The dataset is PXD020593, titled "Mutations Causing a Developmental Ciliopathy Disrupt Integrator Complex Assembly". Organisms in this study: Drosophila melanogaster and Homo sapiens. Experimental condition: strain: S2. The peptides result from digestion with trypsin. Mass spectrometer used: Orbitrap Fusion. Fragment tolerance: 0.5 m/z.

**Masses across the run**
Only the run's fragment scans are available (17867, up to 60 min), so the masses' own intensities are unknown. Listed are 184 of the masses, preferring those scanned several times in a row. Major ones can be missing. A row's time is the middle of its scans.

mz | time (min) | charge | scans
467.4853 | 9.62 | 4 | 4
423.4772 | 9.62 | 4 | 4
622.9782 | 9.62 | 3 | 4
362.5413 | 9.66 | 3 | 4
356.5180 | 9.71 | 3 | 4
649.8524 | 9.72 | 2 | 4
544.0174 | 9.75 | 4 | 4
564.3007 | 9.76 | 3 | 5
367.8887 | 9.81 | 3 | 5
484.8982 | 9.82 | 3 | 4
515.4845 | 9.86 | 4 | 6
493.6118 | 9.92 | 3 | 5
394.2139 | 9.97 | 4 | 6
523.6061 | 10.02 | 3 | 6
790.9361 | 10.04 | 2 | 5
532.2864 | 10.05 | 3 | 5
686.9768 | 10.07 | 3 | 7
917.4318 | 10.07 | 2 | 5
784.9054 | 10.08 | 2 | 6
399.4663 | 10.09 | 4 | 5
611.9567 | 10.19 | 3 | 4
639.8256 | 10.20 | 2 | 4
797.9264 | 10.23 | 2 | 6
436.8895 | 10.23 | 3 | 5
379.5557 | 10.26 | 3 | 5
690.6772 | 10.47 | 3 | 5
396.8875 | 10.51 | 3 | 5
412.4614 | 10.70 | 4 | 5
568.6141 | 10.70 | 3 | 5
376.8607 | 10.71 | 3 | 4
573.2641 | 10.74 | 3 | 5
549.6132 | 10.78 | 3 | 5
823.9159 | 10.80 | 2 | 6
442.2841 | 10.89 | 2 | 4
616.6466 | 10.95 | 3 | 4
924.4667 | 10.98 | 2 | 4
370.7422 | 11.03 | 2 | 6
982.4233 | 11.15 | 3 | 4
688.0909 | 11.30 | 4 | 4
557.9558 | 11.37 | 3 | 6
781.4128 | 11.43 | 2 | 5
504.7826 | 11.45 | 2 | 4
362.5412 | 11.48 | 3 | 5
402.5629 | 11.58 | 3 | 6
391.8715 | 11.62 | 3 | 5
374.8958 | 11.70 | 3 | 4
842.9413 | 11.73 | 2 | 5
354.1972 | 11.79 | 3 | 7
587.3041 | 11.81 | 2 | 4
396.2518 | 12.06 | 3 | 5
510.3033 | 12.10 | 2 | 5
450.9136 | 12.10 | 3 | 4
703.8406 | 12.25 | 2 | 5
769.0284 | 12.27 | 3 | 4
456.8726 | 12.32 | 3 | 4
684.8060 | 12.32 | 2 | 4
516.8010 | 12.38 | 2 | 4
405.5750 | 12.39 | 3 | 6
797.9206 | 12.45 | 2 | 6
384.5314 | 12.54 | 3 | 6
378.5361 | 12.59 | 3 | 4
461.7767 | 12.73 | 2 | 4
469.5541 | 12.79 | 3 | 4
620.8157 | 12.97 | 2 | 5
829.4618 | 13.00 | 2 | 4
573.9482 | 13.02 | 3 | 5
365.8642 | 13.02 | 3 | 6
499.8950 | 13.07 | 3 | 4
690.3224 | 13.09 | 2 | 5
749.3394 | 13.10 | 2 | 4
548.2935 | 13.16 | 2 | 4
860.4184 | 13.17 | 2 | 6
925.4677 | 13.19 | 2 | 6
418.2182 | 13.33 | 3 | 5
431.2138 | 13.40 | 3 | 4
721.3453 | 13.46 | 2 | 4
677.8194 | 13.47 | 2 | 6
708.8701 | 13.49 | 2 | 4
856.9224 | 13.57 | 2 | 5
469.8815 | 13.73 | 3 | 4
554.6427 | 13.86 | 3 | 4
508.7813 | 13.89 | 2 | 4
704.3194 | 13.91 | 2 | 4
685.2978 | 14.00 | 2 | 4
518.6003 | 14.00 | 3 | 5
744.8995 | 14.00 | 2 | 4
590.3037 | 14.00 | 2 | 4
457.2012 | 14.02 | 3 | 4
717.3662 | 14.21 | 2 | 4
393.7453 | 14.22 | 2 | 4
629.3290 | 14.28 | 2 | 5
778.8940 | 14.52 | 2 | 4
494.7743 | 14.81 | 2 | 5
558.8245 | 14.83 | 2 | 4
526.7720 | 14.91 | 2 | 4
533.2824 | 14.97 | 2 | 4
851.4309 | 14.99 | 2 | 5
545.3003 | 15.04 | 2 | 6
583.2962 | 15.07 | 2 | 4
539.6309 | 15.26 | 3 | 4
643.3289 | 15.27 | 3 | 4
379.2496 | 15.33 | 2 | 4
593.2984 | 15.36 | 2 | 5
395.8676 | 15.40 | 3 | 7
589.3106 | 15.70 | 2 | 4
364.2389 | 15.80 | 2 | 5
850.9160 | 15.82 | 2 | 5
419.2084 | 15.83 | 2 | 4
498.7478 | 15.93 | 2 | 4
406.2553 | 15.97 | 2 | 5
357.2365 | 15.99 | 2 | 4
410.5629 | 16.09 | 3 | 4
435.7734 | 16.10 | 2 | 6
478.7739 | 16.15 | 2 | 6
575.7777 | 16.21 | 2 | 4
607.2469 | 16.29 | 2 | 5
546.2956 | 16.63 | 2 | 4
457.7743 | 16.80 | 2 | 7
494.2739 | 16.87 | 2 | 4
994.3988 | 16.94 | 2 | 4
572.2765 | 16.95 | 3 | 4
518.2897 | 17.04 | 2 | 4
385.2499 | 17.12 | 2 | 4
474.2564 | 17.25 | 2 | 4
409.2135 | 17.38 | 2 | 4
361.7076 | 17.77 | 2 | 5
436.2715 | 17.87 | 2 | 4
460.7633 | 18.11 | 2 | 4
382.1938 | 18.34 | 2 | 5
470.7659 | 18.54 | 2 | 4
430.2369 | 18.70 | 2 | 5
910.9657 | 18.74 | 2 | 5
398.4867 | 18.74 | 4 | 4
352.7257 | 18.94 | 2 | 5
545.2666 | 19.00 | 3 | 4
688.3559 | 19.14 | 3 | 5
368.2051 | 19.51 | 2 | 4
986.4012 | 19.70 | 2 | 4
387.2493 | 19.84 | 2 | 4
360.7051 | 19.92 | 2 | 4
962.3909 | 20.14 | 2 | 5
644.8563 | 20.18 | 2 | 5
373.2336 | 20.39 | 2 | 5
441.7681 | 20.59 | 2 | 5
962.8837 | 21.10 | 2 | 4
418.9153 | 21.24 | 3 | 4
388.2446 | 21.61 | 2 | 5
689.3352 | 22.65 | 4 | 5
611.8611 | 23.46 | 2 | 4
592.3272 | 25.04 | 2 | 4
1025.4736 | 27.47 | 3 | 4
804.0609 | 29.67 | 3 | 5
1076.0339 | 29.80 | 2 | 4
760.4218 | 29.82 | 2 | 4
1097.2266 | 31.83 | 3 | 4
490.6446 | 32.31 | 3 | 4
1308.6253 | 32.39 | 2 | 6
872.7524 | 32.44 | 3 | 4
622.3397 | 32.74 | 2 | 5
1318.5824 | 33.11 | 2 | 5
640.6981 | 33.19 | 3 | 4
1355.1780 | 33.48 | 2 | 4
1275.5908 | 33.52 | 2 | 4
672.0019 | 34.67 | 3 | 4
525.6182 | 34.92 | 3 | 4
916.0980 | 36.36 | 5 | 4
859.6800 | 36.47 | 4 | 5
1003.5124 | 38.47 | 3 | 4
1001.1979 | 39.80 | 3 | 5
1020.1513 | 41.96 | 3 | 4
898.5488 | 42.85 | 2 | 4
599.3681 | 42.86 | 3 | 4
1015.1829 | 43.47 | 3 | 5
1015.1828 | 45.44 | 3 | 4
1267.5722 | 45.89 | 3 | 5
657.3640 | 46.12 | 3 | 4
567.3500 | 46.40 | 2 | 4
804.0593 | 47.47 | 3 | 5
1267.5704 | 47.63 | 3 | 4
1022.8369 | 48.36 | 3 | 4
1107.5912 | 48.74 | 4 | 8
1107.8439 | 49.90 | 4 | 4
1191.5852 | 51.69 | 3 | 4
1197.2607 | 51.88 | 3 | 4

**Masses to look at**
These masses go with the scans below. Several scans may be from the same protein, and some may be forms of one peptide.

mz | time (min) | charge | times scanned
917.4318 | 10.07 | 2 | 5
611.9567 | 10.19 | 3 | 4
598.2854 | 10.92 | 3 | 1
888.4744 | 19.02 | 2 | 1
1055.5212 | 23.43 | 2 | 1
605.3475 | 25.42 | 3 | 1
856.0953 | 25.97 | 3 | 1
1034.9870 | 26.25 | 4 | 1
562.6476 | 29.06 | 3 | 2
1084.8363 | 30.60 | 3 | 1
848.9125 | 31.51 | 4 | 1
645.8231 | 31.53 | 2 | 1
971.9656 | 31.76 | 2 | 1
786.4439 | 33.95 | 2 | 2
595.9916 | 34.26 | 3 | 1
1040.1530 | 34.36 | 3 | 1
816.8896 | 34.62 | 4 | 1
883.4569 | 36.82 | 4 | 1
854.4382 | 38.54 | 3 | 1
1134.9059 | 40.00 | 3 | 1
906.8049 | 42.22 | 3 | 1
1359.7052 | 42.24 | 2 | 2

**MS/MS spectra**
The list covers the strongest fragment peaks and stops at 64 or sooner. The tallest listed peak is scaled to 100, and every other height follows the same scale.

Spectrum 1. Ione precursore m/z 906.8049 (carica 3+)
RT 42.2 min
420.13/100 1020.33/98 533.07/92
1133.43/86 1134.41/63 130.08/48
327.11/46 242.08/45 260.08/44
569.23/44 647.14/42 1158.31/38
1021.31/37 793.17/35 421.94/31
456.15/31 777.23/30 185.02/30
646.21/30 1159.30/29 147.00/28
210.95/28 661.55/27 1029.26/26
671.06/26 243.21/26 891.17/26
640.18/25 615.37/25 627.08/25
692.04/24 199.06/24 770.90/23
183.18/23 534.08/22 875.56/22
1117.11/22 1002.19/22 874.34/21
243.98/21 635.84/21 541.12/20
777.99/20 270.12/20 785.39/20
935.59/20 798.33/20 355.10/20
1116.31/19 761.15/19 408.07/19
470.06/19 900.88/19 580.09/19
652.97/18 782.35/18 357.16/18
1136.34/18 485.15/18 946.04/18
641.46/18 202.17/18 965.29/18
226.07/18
Peak labels: 147.00 = y1, 260.08 = y2, 420.13 = y3, 533.07 = y4, 646.21 = y5, 777.23 = y6, 1020.33 = y8, 1133.43 = y9, 185.02 = b2, 355.10 = b4, 470.06 = b5, 569.23 = b6, 640.18 = b7, 1158.31 = b12, 793.17 = b16^2, 327.11 = a4, 242.08 = b3 or y2-H2O, 900.88 = p-H2O^3, 534.08 = y4 iso1, 1021.31 = y8 iso1, 1134.41 = y9 iso1, 1159.30 = b12 iso1
Possible sequences:
- IAGIDVATNSTDISNIINEMIIC[+57.0215]IK, very strong

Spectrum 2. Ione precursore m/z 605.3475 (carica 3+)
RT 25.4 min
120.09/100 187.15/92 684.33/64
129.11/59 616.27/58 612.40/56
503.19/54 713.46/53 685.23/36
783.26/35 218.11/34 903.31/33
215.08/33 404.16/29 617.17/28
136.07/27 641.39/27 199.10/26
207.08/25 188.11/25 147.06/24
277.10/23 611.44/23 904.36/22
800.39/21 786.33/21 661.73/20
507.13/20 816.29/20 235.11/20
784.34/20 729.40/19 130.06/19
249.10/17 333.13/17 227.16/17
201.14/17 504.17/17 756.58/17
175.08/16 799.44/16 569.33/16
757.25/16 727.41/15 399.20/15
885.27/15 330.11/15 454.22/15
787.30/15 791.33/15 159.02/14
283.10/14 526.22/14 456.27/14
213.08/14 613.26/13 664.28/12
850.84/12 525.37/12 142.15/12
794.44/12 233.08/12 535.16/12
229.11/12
Peak labels: 147.06 = y1, 218.11 = y2, 333.13 = y3, 404.16 = y4, 503.19 = y5, 616.27 = y6, 729.40 = y7, 903.31 = y9, 454.22 = b4, 569.33 = b5, 684.33 = b6, 783.26 = b7, 456.27 = b8^2, 129.11 = y1-H2O, 504.17 = y5 iso1, 617.17 = y6 iso1, 685.23 = b6 iso1, 784.34 = b7 iso1, 904.36 = y9 iso1
Possible sequences:
- KLLVDDVQSSLLVADAK, very strong

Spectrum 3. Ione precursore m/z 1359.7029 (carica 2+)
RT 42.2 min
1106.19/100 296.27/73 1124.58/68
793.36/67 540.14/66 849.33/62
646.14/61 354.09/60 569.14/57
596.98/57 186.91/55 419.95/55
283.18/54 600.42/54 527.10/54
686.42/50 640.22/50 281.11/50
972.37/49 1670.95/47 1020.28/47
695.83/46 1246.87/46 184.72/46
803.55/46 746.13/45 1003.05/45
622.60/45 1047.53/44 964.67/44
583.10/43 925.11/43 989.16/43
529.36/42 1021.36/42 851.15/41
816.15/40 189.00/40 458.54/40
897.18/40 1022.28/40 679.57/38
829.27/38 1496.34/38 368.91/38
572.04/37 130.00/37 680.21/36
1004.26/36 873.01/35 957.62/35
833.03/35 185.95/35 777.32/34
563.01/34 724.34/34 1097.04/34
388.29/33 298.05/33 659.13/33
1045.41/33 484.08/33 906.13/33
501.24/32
The same neutral mass as scan 1, at another charge and at about the same time. Recurring here: scan 1's b2, b6, b7, y3, y5, y6 and y8.
Peak labels: 419.95 = y3, 646.14 = y5, 777.32 = y6, 906.13 = y7, 1020.28 = y8, 724.34 = y12^2, 184.72 = b2, 569.14 = b6, 640.22 = b7
Possible sequences:
- IAGIDVATNSTDISNIINEMIIC[+57.0215]IK, very strong

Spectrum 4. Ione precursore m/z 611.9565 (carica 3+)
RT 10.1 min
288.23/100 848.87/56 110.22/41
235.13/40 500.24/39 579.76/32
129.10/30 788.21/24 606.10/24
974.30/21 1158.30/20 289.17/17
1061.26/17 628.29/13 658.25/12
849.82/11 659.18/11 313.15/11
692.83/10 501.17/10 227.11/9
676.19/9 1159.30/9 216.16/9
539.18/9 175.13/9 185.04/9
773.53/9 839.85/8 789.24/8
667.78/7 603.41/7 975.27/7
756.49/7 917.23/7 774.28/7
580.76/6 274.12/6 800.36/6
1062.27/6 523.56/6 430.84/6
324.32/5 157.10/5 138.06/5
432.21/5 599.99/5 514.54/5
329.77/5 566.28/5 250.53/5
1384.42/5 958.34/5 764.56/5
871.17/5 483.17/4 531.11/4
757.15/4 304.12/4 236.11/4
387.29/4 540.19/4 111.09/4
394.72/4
Peak labels: 175.13 = y1, 288.23 = y2, 500.24 = y4, 250.53 = y4^2, 628.29 = y5, 788.21 = y6, 394.72 = y6^2, 974.30 = y8, 1061.26 = y9, 531.11 = y9^2, 1158.30 = y10, 579.76 = y10^2, 1384.42 = y12, 692.83 = y12^2, 800.36 = y14^2, 848.87 = y15^2, 566.28 = y15^3, 235.13 = b2, 274.12 = b5^2, 676.19 = b6, 387.29 = b7^2, 430.84 = b8^2, 523.56 = b10^2, 667.78 = b12^2, 157.10 = y1-H2O, 483.17 = y4-NH3, 839.85 = y15-H2O^2, 304.12 = b3-H2O, 432.21 = b4-H2O, 658.25 = b6-H2O, 773.53 = b14^2 or b7, 606.10 = p-H2O^3, 110.22 = imm H, 501.17 = y4 iso1, 789.24 = y6 iso1, 975.27 = y8 iso1, 1062.27 = y9 iso1, 1159.30 = y10 iso1
Possible sequences:
- HPSKPEPSGEC[+57.0215]QPDLR, very strong

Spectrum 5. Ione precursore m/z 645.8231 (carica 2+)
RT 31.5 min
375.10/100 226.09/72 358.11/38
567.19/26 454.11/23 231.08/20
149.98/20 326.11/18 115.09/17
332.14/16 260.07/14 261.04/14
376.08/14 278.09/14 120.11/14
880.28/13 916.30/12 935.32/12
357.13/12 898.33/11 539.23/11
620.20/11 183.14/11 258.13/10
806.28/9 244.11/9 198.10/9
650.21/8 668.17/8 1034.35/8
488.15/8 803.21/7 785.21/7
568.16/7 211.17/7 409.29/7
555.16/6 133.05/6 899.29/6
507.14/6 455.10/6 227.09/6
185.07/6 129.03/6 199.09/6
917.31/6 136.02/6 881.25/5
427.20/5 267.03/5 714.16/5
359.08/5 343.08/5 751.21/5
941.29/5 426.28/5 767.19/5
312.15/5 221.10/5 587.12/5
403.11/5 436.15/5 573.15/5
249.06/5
Peak labels: 149.98 = y1, 278.09 = y2, 375.10 = y3, 488.15 = y4, 941.29 = y8, 249.06 = b2, 803.21 = b7, 916.30 = b8, 260.07 = y2-H2O, 357.13 = y3-H2O, 358.11 = y3-NH3, 714.16 = y6-NH3, 231.08 = b2-H2O, 332.14 = b3-H2O, 785.21 = b7-H2O, 898.33 = b8-H2O, 221.10 = a2, 359.08 = y3-NH3 iso1, 376.08 = y3 iso1, 917.31 = b8 iso1
Possible sequences:
- FTTPIDQLPQM, very strong

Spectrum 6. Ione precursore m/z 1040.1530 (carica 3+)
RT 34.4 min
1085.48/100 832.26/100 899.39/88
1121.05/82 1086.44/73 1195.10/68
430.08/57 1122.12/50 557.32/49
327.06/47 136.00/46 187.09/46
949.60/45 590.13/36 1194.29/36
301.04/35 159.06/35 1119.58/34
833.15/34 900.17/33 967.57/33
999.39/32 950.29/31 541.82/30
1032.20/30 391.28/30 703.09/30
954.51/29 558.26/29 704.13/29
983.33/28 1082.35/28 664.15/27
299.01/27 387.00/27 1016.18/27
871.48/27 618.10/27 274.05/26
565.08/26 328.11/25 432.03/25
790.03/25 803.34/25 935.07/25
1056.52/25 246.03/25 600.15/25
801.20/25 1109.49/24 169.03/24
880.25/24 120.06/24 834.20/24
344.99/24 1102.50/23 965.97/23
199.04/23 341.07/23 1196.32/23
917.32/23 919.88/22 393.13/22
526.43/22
Peak labels: 565.08 = y4, 664.15 = y5, 832.26 = y7, 1082.35 = y9, 541.82 = y9^2, 899.39 = y15^2, 950.29 = y16^2, 999.39 = y17^2, 1085.48 = y19^2, 1121.05 = y20^2, 1194.29 = y21^2, 187.09 = b2, 344.99 = b4, 618.10 = b6, 169.03 = b2-H2O, 327.06 = b4-H2O, 159.06 = a2, 600.15 = b6-H2O or y15^3, 120.06 = imm F, 833.15 = y7 iso1
Possible sequences:
- GETGIC[+57.0215]IFAGDVTPVDIMC[+57.0215]HLPAVC[+57.0215]EEK, very strong

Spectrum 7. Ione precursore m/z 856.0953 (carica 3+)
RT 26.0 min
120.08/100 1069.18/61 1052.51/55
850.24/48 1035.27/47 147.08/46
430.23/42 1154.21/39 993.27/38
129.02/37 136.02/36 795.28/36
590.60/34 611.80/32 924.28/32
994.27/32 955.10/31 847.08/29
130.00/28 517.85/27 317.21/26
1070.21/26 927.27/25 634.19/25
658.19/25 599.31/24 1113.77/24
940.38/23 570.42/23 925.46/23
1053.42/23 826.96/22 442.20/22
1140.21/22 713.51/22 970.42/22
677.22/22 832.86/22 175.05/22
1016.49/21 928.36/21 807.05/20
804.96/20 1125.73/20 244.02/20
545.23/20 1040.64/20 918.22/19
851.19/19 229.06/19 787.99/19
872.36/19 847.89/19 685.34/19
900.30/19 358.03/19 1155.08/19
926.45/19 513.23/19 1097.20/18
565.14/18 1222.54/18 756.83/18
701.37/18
Peak labels: 147.08 = y1, 317.21 = y3, 430.23 = y4, 545.23 = y5, 658.19 = y6, 795.28 = y7, 924.28 = y8, 1052.51 = y9, 1222.54 = y11, 611.80 = y11^2, 685.34 = y12^2, 634.19 = b5, 993.27 = b9, 599.31 = b11^2, 701.37 = b13^2, 955.10 = b17^2, 1069.18 = b19^2, 1125.73 = b20^2, 1154.21 = b21^2, 129.02 = a1 or y1-H2O, 850.24 = p-H2O^3, 120.08 = imm F, 925.46 = y8 iso1, 1053.42 = y9 iso1
Possible sequences:
- RENFSSTGNFGFGIQEHIDLGIK, very strong

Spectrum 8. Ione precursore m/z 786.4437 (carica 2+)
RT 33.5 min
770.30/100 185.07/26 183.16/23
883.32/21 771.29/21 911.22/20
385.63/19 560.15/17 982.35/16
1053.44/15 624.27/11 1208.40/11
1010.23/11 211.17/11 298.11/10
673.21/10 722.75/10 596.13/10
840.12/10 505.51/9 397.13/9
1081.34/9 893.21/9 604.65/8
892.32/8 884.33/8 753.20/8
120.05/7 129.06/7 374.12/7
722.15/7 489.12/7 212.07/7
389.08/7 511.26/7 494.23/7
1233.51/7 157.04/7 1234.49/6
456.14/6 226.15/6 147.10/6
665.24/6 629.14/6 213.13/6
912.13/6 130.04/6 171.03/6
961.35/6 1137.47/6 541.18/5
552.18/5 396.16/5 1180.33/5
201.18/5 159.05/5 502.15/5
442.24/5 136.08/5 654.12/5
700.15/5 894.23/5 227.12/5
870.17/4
Peak labels: 147.10 = y1, 389.08 = y3, 502.15 = y4, 665.24 = y5, 892.32 = y7, 722.75 = y13^2, 226.15 = b3, 396.16 = b5, 1053.44 = b11-NH3, 136.08 = imm Y
Possible sequences:
- GAPIGGNILNYLLEK, strong

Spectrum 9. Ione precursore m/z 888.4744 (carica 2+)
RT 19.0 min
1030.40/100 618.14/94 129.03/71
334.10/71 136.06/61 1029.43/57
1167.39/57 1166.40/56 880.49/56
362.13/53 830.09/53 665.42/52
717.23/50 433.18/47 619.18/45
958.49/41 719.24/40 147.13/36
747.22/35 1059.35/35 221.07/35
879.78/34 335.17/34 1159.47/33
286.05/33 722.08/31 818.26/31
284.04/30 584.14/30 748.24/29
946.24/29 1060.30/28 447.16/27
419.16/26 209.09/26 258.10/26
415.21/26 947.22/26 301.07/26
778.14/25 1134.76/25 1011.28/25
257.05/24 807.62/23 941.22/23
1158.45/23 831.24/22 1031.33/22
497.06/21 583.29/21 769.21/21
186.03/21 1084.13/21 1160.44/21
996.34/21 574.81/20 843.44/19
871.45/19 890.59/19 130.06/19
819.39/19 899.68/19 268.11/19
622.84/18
Peak labels: 147.13 = y1, 362.13 = y3, 433.18 = y4, 618.14 = y6, 717.23 = y7, 830.09 = y8, 958.49 = y9, 1029.43 = y10, 1166.40 = y11, 665.42 = y12^2, 722.08 = y13^2, 221.07 = b2, 334.10 = b3, 447.16 = b4, 747.22 = b6, 818.26 = b7, 946.24 = b8, 1059.35 = b9, 1158.45 = b10, 129.03 = y1-H2O, 257.05 = y2-H2O, 258.10 = y2-NH3, 419.16 = a4, 879.78 = p-H2O^2, 619.18 = y6 iso1, 819.39 = b7 iso1, 831.24 = y8 iso1, 1060.30 = b9 iso1
Possible sequences:
- YGLIYHAQLVGQASQK, very strong

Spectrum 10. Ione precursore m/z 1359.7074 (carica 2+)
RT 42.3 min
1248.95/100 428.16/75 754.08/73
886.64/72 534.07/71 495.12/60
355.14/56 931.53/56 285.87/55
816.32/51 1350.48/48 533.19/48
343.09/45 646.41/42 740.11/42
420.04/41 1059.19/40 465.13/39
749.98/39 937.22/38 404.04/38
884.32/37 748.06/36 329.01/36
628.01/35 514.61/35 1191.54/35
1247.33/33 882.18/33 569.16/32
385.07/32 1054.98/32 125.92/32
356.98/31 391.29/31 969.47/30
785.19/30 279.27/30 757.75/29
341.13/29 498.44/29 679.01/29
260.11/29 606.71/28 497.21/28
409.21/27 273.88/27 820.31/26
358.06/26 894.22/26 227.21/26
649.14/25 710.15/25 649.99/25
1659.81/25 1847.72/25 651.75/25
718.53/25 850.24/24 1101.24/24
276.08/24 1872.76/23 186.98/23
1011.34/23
The same neutral mass as scan 1, in a different charge state and at about the same time. The peaks in common include scan 1's b4, b6, y2, y3, y4 and y5.
Peak labels: 260.11 = y2, 420.04 = y3, 533.19 = y4, 646.41 = y5, 355.14 = b4, 569.16 = b6, 1350.48 = p-H2O^2
Possible sequences:
- IAGIDVATNSTDISNIINEMIIC[+57.0215]IK, strong

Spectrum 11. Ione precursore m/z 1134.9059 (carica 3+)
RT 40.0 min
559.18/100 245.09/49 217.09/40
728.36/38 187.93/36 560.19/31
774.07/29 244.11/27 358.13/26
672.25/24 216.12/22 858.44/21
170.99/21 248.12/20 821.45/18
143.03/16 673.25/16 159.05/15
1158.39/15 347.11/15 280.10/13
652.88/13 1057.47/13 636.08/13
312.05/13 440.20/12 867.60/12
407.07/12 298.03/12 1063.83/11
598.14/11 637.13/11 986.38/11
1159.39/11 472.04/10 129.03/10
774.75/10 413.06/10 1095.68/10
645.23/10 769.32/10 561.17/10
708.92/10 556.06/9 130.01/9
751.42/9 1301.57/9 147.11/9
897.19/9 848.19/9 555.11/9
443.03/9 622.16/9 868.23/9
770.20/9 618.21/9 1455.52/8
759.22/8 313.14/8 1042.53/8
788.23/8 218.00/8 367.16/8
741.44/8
Peak labels: 147.11 = y1, 248.12 = y2, 347.11 = y3, 559.18 = y5, 280.10 = y5^2, 672.25 = y6, 858.44 = y7, 986.38 = y8, 1057.47 = y9, 1158.39 = y10, 1455.52 = y13, 728.36 = y13^2, 821.45 = y14^2, 216.12 = b2, 129.03 = y1-H2O, 443.03 = b4-NH3, 555.11 = b5-H2O, 187.93 = a2, 159.05 = imm W, 560.19 = y5 iso1, 1159.39 = y10 iso1
Possible sequences:
- NTPFLYDLVM[+15.9949]THALEWPSLTAQWLPDVTK, very strong

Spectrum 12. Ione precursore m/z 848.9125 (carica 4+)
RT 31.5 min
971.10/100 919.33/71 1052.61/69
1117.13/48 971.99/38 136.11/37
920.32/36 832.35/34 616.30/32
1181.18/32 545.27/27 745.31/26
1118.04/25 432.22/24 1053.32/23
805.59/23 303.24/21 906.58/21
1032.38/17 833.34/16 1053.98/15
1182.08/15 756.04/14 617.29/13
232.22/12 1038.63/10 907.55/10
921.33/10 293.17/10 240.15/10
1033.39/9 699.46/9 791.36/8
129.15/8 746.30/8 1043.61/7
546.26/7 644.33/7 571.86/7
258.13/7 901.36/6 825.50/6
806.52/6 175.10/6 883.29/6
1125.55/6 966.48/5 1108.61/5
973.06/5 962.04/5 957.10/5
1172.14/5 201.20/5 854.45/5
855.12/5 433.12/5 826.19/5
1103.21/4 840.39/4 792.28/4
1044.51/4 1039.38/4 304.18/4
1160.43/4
Peak labels: 175.10 = y1, 232.22 = y2, 303.24 = y3, 432.22 = y4, 545.27 = y5, 616.30 = y6, 745.31 = y7, 832.35 = y8, 919.33 = y9, 1032.38 = y10, 1160.43 = y11, 644.33 = b6, 791.36 = b7, 699.46 = b12^2, 756.04 = b13^2, 805.59 = b14^2, 906.58 = b16^2, 971.10 = b17^2, 1052.61 = b18^2, 1117.13 = b19^2, 1181.18 = b20^2, 901.36 = y9-H2O, 962.04 = b17-H2O^2, 1043.61 = b18-H2O^2, 1172.14 = b20-H2O^2, 136.11 = imm Y, 433.12 = y4 iso1, 546.26 = y5 iso1, 617.29 = y6 iso1, 746.30 = y7 iso1, 792.28 = b7 iso1, 833.34 = y8 iso1, 920.32 = y9 iso1, 1033.39 = y10 iso1
Possible sequences:
- KATVEDFPLC[+57.0215]VHLVSDEYEQLSSEALEAGR, very strong

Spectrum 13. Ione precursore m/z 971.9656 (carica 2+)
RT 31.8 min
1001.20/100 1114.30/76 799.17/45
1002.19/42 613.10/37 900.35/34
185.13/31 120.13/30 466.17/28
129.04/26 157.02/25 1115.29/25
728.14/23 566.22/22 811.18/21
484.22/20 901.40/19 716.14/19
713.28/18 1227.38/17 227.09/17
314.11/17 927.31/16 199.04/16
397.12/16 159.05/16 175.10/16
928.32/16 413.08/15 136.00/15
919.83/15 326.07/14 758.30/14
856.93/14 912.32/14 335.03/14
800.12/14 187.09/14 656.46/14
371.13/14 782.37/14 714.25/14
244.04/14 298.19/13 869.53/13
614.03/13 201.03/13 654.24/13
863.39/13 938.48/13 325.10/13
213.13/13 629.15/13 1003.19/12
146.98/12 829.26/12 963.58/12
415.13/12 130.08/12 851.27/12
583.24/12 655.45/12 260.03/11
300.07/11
Peak labels: 175.10 = y1, 335.03 = y2, 466.17 = y3, 613.10 = y4, 728.14 = y5, 799.17 = y6, 900.35 = y7, 1001.20 = y8, 1114.30 = y9, 1227.38 = y10, 185.13 = b2, 314.11 = b3, 415.13 = b4, 716.14 = b7, 829.26 = b8, 397.12 = b4-H2O, 484.22 = b5-H2O, 583.24 = b6-H2O, 811.18 = b8-H2O, 157.02 = a2 or y1-H2O, 120.13 = imm F, 614.03 = y4 iso1, 800.12 = y6 iso1, 901.40 = y7 iso1, 1002.19 = y8 iso1, 1115.29 = y9 iso1
Possible sequences:
- ALETSVDLITTADFMC[+57.0215]R, very strong

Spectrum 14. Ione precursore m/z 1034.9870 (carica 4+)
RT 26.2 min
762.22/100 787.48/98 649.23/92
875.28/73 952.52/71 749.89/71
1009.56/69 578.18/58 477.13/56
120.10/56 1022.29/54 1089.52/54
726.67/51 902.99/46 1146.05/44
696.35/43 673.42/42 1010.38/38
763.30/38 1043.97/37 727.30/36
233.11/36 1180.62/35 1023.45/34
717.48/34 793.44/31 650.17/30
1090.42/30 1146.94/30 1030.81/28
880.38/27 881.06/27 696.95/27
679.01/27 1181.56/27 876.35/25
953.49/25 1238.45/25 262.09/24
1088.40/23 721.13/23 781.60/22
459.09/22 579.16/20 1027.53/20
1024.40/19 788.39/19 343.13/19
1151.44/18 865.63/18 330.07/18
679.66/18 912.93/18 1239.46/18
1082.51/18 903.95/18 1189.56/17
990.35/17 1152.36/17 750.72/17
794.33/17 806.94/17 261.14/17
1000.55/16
Peak labels: 262.09 = y2, 477.13 = y5, 578.18 = y6, 649.23 = y7, 762.22 = y8, 875.28 = y9, 1022.29 = y10, 1151.44 = y11, 1238.45 = y12, 749.89 = y14^2, 806.94 = y15^2, 343.13 = b3, 330.07 = b6^2, 902.99 = b17^2, 952.52 = b18^2, 1009.56 = b19^2, 673.42 = b19^3, 1089.52 = b20^2, 726.67 = b20^3, 1146.05 = b21^2, 1189.56 = b22^2, 793.44 = b22^3, 912.93 = b25^3, 1088.40 = b29^3, 459.09 = y5-H2O, 1000.55 = b19-H2O^2, 880.38 = y16^2 or b24^3, 1180.62 = b11 or b22-H2O^2, 120.10 = imm F, 579.16 = y6 iso1, 650.17 = y7 iso1, 763.30 = y8 iso1, 876.35 = y9 iso1, 1023.45 = y10 iso1, 1239.46 = y12 iso1
Possible sequences:
- NNNTSKPSHTVDAHTAEVNC[+57.0215]LSFNPYSEFILATGSADK, very strong

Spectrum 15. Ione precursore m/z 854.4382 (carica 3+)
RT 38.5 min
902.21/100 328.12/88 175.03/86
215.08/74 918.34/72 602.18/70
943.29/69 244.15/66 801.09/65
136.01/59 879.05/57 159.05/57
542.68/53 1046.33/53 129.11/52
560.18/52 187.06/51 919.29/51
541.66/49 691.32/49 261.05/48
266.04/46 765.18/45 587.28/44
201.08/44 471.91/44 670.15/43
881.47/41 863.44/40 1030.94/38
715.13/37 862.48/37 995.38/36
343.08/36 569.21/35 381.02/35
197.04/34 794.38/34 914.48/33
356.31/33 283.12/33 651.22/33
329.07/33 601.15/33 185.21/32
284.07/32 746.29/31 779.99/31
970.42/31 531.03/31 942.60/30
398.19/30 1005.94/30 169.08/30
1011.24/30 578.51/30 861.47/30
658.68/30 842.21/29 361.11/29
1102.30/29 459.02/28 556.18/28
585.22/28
Peak labels: 261.05 = y2, 560.18 = y5, 691.32 = y6, 1046.33 = y9, 602.18 = b6, 715.13 = b7, 943.29 = b9, 601.15 = b11^2, 651.22 = b12^2, 585.22 = b6-NH3, 556.18 = b10-H2O^2, 159.05 = imm W
Possible sequences:
- KSASDILNNWATDVNQLMSLVNK, strong

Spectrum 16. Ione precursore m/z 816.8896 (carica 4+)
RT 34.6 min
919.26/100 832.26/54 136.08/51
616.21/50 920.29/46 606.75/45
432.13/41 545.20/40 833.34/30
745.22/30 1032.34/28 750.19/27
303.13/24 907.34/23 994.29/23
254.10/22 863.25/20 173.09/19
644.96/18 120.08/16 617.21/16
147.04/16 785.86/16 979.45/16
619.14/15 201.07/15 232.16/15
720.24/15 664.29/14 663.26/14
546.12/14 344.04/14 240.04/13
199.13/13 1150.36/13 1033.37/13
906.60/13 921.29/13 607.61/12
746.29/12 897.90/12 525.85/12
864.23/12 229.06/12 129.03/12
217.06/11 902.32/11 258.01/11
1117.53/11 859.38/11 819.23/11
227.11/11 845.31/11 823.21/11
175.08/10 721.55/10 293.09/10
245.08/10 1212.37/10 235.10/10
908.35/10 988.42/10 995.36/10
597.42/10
Compared with scan 12, the neutral mass is about 128.09 Da lighter. Shared peaks include scan 12's y3, y4, y5, y6, y7, y8, y9 and y10. Moved by the same mass, divided by the ion's charge: that scan's b7 to 663.26 (b6 here), b17^2 to 907.34 (b16^2 here), b18^2 to 988.42 (b17^2 here).
Peak labels: 175.08 = y1, 232.16 = y2, 303.13 = y3, 432.13 = y4, 545.20 = y5, 616.21 = y6, 745.22 = y7, 832.26 = y8, 919.26 = y9, 1032.34 = y10, 173.09 = b2, 663.26 = b6, 907.34 = b16^2, 988.42 = b17^2, 902.32 = y9-NH3, 897.90 = b16-H2O^2, 979.45 = b17-H2O^2, 845.31 = a8, 120.08 = imm F, 136.08 = imm Y, 546.12 = y5 iso1, 617.21 = y6 iso1, 746.29 = y7 iso1, 833.34 = y8 iso1, 920.29 = y9 iso1
Possible sequences:
- ATVEDFPLC[+57.0215]VHLVSDEYEQLSSEALEAGR, very strong

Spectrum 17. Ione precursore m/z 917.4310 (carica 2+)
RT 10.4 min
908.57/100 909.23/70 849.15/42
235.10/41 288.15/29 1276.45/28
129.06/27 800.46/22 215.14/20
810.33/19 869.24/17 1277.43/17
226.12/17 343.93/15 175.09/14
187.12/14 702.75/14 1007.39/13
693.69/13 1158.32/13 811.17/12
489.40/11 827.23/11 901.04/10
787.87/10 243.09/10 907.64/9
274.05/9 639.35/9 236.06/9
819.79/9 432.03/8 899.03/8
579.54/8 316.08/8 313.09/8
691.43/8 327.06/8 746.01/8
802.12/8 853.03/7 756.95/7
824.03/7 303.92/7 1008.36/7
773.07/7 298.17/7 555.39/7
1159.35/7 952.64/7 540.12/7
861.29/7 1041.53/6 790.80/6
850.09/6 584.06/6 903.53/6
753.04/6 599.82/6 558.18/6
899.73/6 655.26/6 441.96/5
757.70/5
The same neutral mass as scan 4, at another charge and at about the same time. Recurring here: scan 4's b2, y1, y2, y14^2 and y15^2.
Peak labels: 175.09 = y1, 288.15 = y2, 756.95 = y13^2, 800.46 = y14^2, 849.15 = y15^2, 235.10 = b2, 908.57 = p-H2O^2, 909.23 = p-NH3^2
Possible sequences:
- HPSKPEPSGEC[+57.0215]QPDLR, very strong

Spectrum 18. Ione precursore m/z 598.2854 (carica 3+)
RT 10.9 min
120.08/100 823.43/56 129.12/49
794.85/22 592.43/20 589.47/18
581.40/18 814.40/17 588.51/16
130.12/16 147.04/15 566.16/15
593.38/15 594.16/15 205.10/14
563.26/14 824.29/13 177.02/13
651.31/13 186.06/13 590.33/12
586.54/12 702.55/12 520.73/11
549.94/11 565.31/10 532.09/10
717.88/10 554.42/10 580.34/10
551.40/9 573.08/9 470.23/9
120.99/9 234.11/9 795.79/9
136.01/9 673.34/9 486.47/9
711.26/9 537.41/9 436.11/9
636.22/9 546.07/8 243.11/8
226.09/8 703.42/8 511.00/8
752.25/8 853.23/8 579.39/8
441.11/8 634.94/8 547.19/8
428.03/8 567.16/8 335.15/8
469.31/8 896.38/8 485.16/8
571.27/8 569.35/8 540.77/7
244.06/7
Peak labels: 147.04 = y1, 234.11 = y2, 335.15 = y3, 436.11 = y4, 651.31 = y6, 469.31 = y9^2, 581.40 = y11^2, 702.55 = y13^2, 794.85 = y15^2, 823.43 = y16^2, 205.10 = b2, 129.12 = y1-H2O, 485.16 = b5-H2O, 177.02 = a2, 752.25 = y7 or b7-NH3, 592.43 = p-H2O^3, 120.08 = imm F
Possible sequences:
- FGGQLEHSANTSQTTSK, very strong

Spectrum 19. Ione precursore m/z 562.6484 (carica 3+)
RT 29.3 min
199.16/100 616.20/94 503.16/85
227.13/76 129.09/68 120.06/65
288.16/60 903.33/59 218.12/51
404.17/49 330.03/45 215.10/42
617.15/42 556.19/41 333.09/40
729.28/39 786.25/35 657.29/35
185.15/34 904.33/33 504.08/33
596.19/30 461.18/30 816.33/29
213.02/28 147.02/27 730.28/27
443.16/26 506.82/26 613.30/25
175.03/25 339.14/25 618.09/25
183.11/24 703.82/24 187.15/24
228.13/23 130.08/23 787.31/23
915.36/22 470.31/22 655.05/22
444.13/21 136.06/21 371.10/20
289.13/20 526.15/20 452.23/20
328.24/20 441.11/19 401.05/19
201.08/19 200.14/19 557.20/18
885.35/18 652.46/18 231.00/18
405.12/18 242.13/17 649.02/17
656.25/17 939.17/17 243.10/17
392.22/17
Compared with scan 2, the neutral mass is about 128.10 Da lighter. Shared peaks include scan 2's y1, y2, y3, y4, y5, y6, y7 and y9. Moved by the same mass: that scan's b5 to 441.11 (b4 here), b6 to 556.19 (b5 here).
Peak labels: 147.02 = y1, 218.12 = y2, 333.09 = y3, 404.17 = y4, 503.16 = y5, 616.20 = y6, 729.28 = y7, 816.33 = y8, 903.33 = y9, 452.23 = y9^2, 227.13 = b2, 441.11 = b4, 556.19 = b5, 129.09 = y1-H2O, 201.08 = y2-NH3, 470.31 = b9-H2O^2, 199.16 = a2, 405.12 = y4 iso1, 504.08 = y5 iso1, 557.20 = b5 iso1, 617.15 = y6 iso1, 904.33 = y9 iso1
Possible sequences:
- LLVDDVQSSLLVADAK, very strong

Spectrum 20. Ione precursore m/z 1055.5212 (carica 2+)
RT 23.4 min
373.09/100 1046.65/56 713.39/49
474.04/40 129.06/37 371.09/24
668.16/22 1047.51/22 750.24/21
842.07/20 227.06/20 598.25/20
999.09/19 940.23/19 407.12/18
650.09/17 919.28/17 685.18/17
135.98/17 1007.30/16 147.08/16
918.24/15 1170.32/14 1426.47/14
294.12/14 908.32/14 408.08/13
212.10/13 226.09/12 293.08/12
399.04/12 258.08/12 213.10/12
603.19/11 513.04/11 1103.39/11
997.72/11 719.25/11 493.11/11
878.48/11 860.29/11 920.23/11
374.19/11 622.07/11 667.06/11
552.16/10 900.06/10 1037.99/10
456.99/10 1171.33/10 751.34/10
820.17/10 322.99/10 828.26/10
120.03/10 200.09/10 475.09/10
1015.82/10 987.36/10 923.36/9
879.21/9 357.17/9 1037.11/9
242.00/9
Peak labels: 147.08 = y1, 373.09 = y3, 474.04 = y4, 603.19 = y5, 750.24 = y6, 879.21 = y7, 1007.30 = y8, 1170.32 = y9, 242.00 = b2, 371.09 = b3, 598.25 = b5, 713.39 = b6, 940.23 = b8, 1103.39 = b9, 129.06 = y1-H2O, 258.08 = y2-H2O, 923.36 = b8-NH3, 685.18 = a6, 1046.65 = p-H2O^2, 120.03 = imm F, 135.98 = imm Y, 374.19 = y3 iso1, 475.09 = y4 iso1, 751.34 = y6 iso1, 1171.33 = y9 iso1
Possible sequences:
- KLEQVDNLYQEFETPEK, very strong

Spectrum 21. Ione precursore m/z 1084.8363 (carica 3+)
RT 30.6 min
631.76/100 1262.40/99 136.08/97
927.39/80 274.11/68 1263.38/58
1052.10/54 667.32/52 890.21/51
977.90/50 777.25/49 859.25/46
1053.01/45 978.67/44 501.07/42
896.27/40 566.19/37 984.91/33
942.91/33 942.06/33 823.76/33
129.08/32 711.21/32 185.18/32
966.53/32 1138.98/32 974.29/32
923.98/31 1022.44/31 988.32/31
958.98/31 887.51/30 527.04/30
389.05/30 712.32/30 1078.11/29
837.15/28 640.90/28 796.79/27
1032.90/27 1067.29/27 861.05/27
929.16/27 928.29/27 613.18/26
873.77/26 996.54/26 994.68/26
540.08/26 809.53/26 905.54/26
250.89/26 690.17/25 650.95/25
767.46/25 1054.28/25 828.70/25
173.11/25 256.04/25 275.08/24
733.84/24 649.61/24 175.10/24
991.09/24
Peak labels: 175.10 = y1, 274.11 = y2, 389.05 = y3, 690.17 = y5, 777.25 = y6, 890.21 = y7, 1262.40 = y11, 631.76 = y11^2, 667.32 = y12^2, 501.07 = b4, 837.15 = b8, 767.46 = b14^2, 823.76 = b15^2, 859.25 = b16^2, 256.04 = y2-H2O, 250.89 = b2 or b4^2, 136.08 = imm Y, 1263.38 = y11 iso1
Possible sequences:
- YSYSPAPAGHFPEELATTAPSGMLSWDDVR, very strong

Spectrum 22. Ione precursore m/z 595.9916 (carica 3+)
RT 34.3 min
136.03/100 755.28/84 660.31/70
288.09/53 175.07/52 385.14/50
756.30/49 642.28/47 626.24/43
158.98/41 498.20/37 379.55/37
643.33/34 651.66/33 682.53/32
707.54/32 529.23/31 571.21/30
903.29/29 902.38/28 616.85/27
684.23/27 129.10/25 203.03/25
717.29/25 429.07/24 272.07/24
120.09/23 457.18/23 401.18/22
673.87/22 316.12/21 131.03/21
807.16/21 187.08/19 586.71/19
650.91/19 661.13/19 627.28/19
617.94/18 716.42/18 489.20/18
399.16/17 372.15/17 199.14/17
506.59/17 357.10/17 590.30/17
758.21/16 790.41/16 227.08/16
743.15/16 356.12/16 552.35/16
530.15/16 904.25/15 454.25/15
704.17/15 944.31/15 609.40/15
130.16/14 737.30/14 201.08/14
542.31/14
Peak labels: 175.07 = y1, 288.09 = y2, 385.14 = y3, 498.20 = y4, 626.24 = y5, 755.28 = y6, 203.03 = b2, 316.12 = b3, 429.07 = b4, 542.31 = b5, 737.30 = y6-H2O, 401.18 = a4, 627.28 = y5 iso1, 756.30 = y6 iso1
Possible sequences:
- MALILDC[+57.0215]TLEQLPLR, very strong

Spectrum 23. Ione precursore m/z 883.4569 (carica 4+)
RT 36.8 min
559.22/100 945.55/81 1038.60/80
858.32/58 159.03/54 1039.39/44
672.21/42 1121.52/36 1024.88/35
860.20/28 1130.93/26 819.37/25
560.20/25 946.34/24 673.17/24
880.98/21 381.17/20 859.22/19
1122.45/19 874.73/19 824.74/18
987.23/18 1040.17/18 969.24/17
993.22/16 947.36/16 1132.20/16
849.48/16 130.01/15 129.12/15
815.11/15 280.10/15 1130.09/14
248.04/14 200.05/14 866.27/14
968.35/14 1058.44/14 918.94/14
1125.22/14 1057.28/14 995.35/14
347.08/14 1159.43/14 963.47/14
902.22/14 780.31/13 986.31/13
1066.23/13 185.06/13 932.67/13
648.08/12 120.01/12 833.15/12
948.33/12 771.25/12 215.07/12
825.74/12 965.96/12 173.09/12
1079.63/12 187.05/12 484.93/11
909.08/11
Compared with scan 11, this peptide measures about 128.10 Da heavier. The peaks in common include that scan's y2, y3, y5, y5^2, y6, y7 and y8.
Peak labels: 248.04 = y2, 347.08 = y3, 559.22 = y5, 280.10 = y5^2, 672.21 = y6, 858.32 = y7, 986.31 = y8, 880.98 = b15^2, 945.55 = b16^2, 1038.60 = b17^2, 1130.93 = b19^2, 130.01 = y1-NH3, 1121.52 = b19-H2O^2, 215.07 = a2, 1057.28 = y9 or y27-H2O^3, 120.01 = imm F, 159.03 = imm W, 560.20 = y5 iso1, 673.17 = y6 iso1, 859.22 = y7 iso1
Possible sequences:
- KNTPFLYDLVM[+15.9949]THALEWPSLTAQWLPDVTK, strong

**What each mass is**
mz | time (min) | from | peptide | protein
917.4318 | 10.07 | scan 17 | HPSKPEPSGEC[+57.0215]QPDLR | Caf1-55
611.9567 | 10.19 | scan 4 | HPSKPEPSGEC[+57.0215]QPDLR | Caf1-55
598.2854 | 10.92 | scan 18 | FGGQLEHSANTSQTTSK | Regulatory protein zeste (Q8MLN2)
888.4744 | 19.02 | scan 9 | YGLIYHAQLVGQASQK | nop5
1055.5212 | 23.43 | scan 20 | KLEQVDNLYQEFETPEK | nop5
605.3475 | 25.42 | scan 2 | KLLVDDVQSSLLVADAK | nop5
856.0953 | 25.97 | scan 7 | RENFSSTGNFGFGIQEHIDLGIK | RpL11
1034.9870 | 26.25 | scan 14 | NNNTSKPSHTVDAHTAEVNC[+57.0215]LSFNPYSEFILATGSADK | Caf1-55
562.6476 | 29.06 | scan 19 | LLVDDVQSSLLVADAK | nop5
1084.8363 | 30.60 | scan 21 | YSYSPAPAGHFPEELATTAPSGMLSWDDVR | SD04973p (Q960E4)
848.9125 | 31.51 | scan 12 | KATVEDFPLC[+57.0215]VHLVSDEYEQLSSEALEAGR | RpL10
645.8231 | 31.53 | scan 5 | FTTPIDQLPQM | TfIIB
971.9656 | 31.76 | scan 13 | ALETSVDLITTADFMC[+57.0215]R | TfIIB
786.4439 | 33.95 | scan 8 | GAPIGGNILNYLLEK | Myo61F
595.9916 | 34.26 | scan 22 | MALILDC[+57.0215]TLEQLPLR | Steep1
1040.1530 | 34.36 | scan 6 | GETGIC[+57.0215]IFAGDVTPVDIMC[+57.0215]HLPAVC[+57.0215]EEK | NHP2
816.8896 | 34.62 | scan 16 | ATVEDFPLC[+57.0215]VHLVSDEYEQLSSEALEAGR | RpL10
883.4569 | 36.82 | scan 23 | KNTPFLYDLVM[+15.9949]THALEWPSLTAQWLPDVTK | Caf1-55
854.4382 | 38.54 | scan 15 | KSASDILNNWATDVNQLMSLVNK | Rpn5
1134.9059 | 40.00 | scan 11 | NTPFLYDLVM[+15.9949]THALEWPSLTAQWLPDVTK | Caf1-55
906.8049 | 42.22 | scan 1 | IAGIDVATNSTDISNIINEMIIC[+57.0215]IK | Grip91
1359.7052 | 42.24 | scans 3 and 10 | IAGIDVATNSTDISNIINEMIIC[+57.0215]IK | Grip91

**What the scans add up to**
- Scans 2, 9, 19 and 20: 4 peptides of Nucleolar protein 58 (nop5, Q9VM69). These scans cover residues 21-37, 78-94 and 339-354 of its 511 residues.
- Scans 4, 11, 14, 17 and 23: 4 peptides of Chromatin assembly factor 1 p55 subunit (Caf1-55, Q24572). These scans cover residues 30-59, 161-176 and 263-300 of its 430 residues.
- Scans 5 and 13: 2 peptides of Transcription initiation factor IIB (TfIIB, P29052). These scans cover residues 200-216 and 305-315 of its 315 residues.
- Scans 12 and 16: 2 peptides of Large ribosomal subunit protein uL16 (RpL10, O61231). These scans cover residues 40-69 of its 218 residues.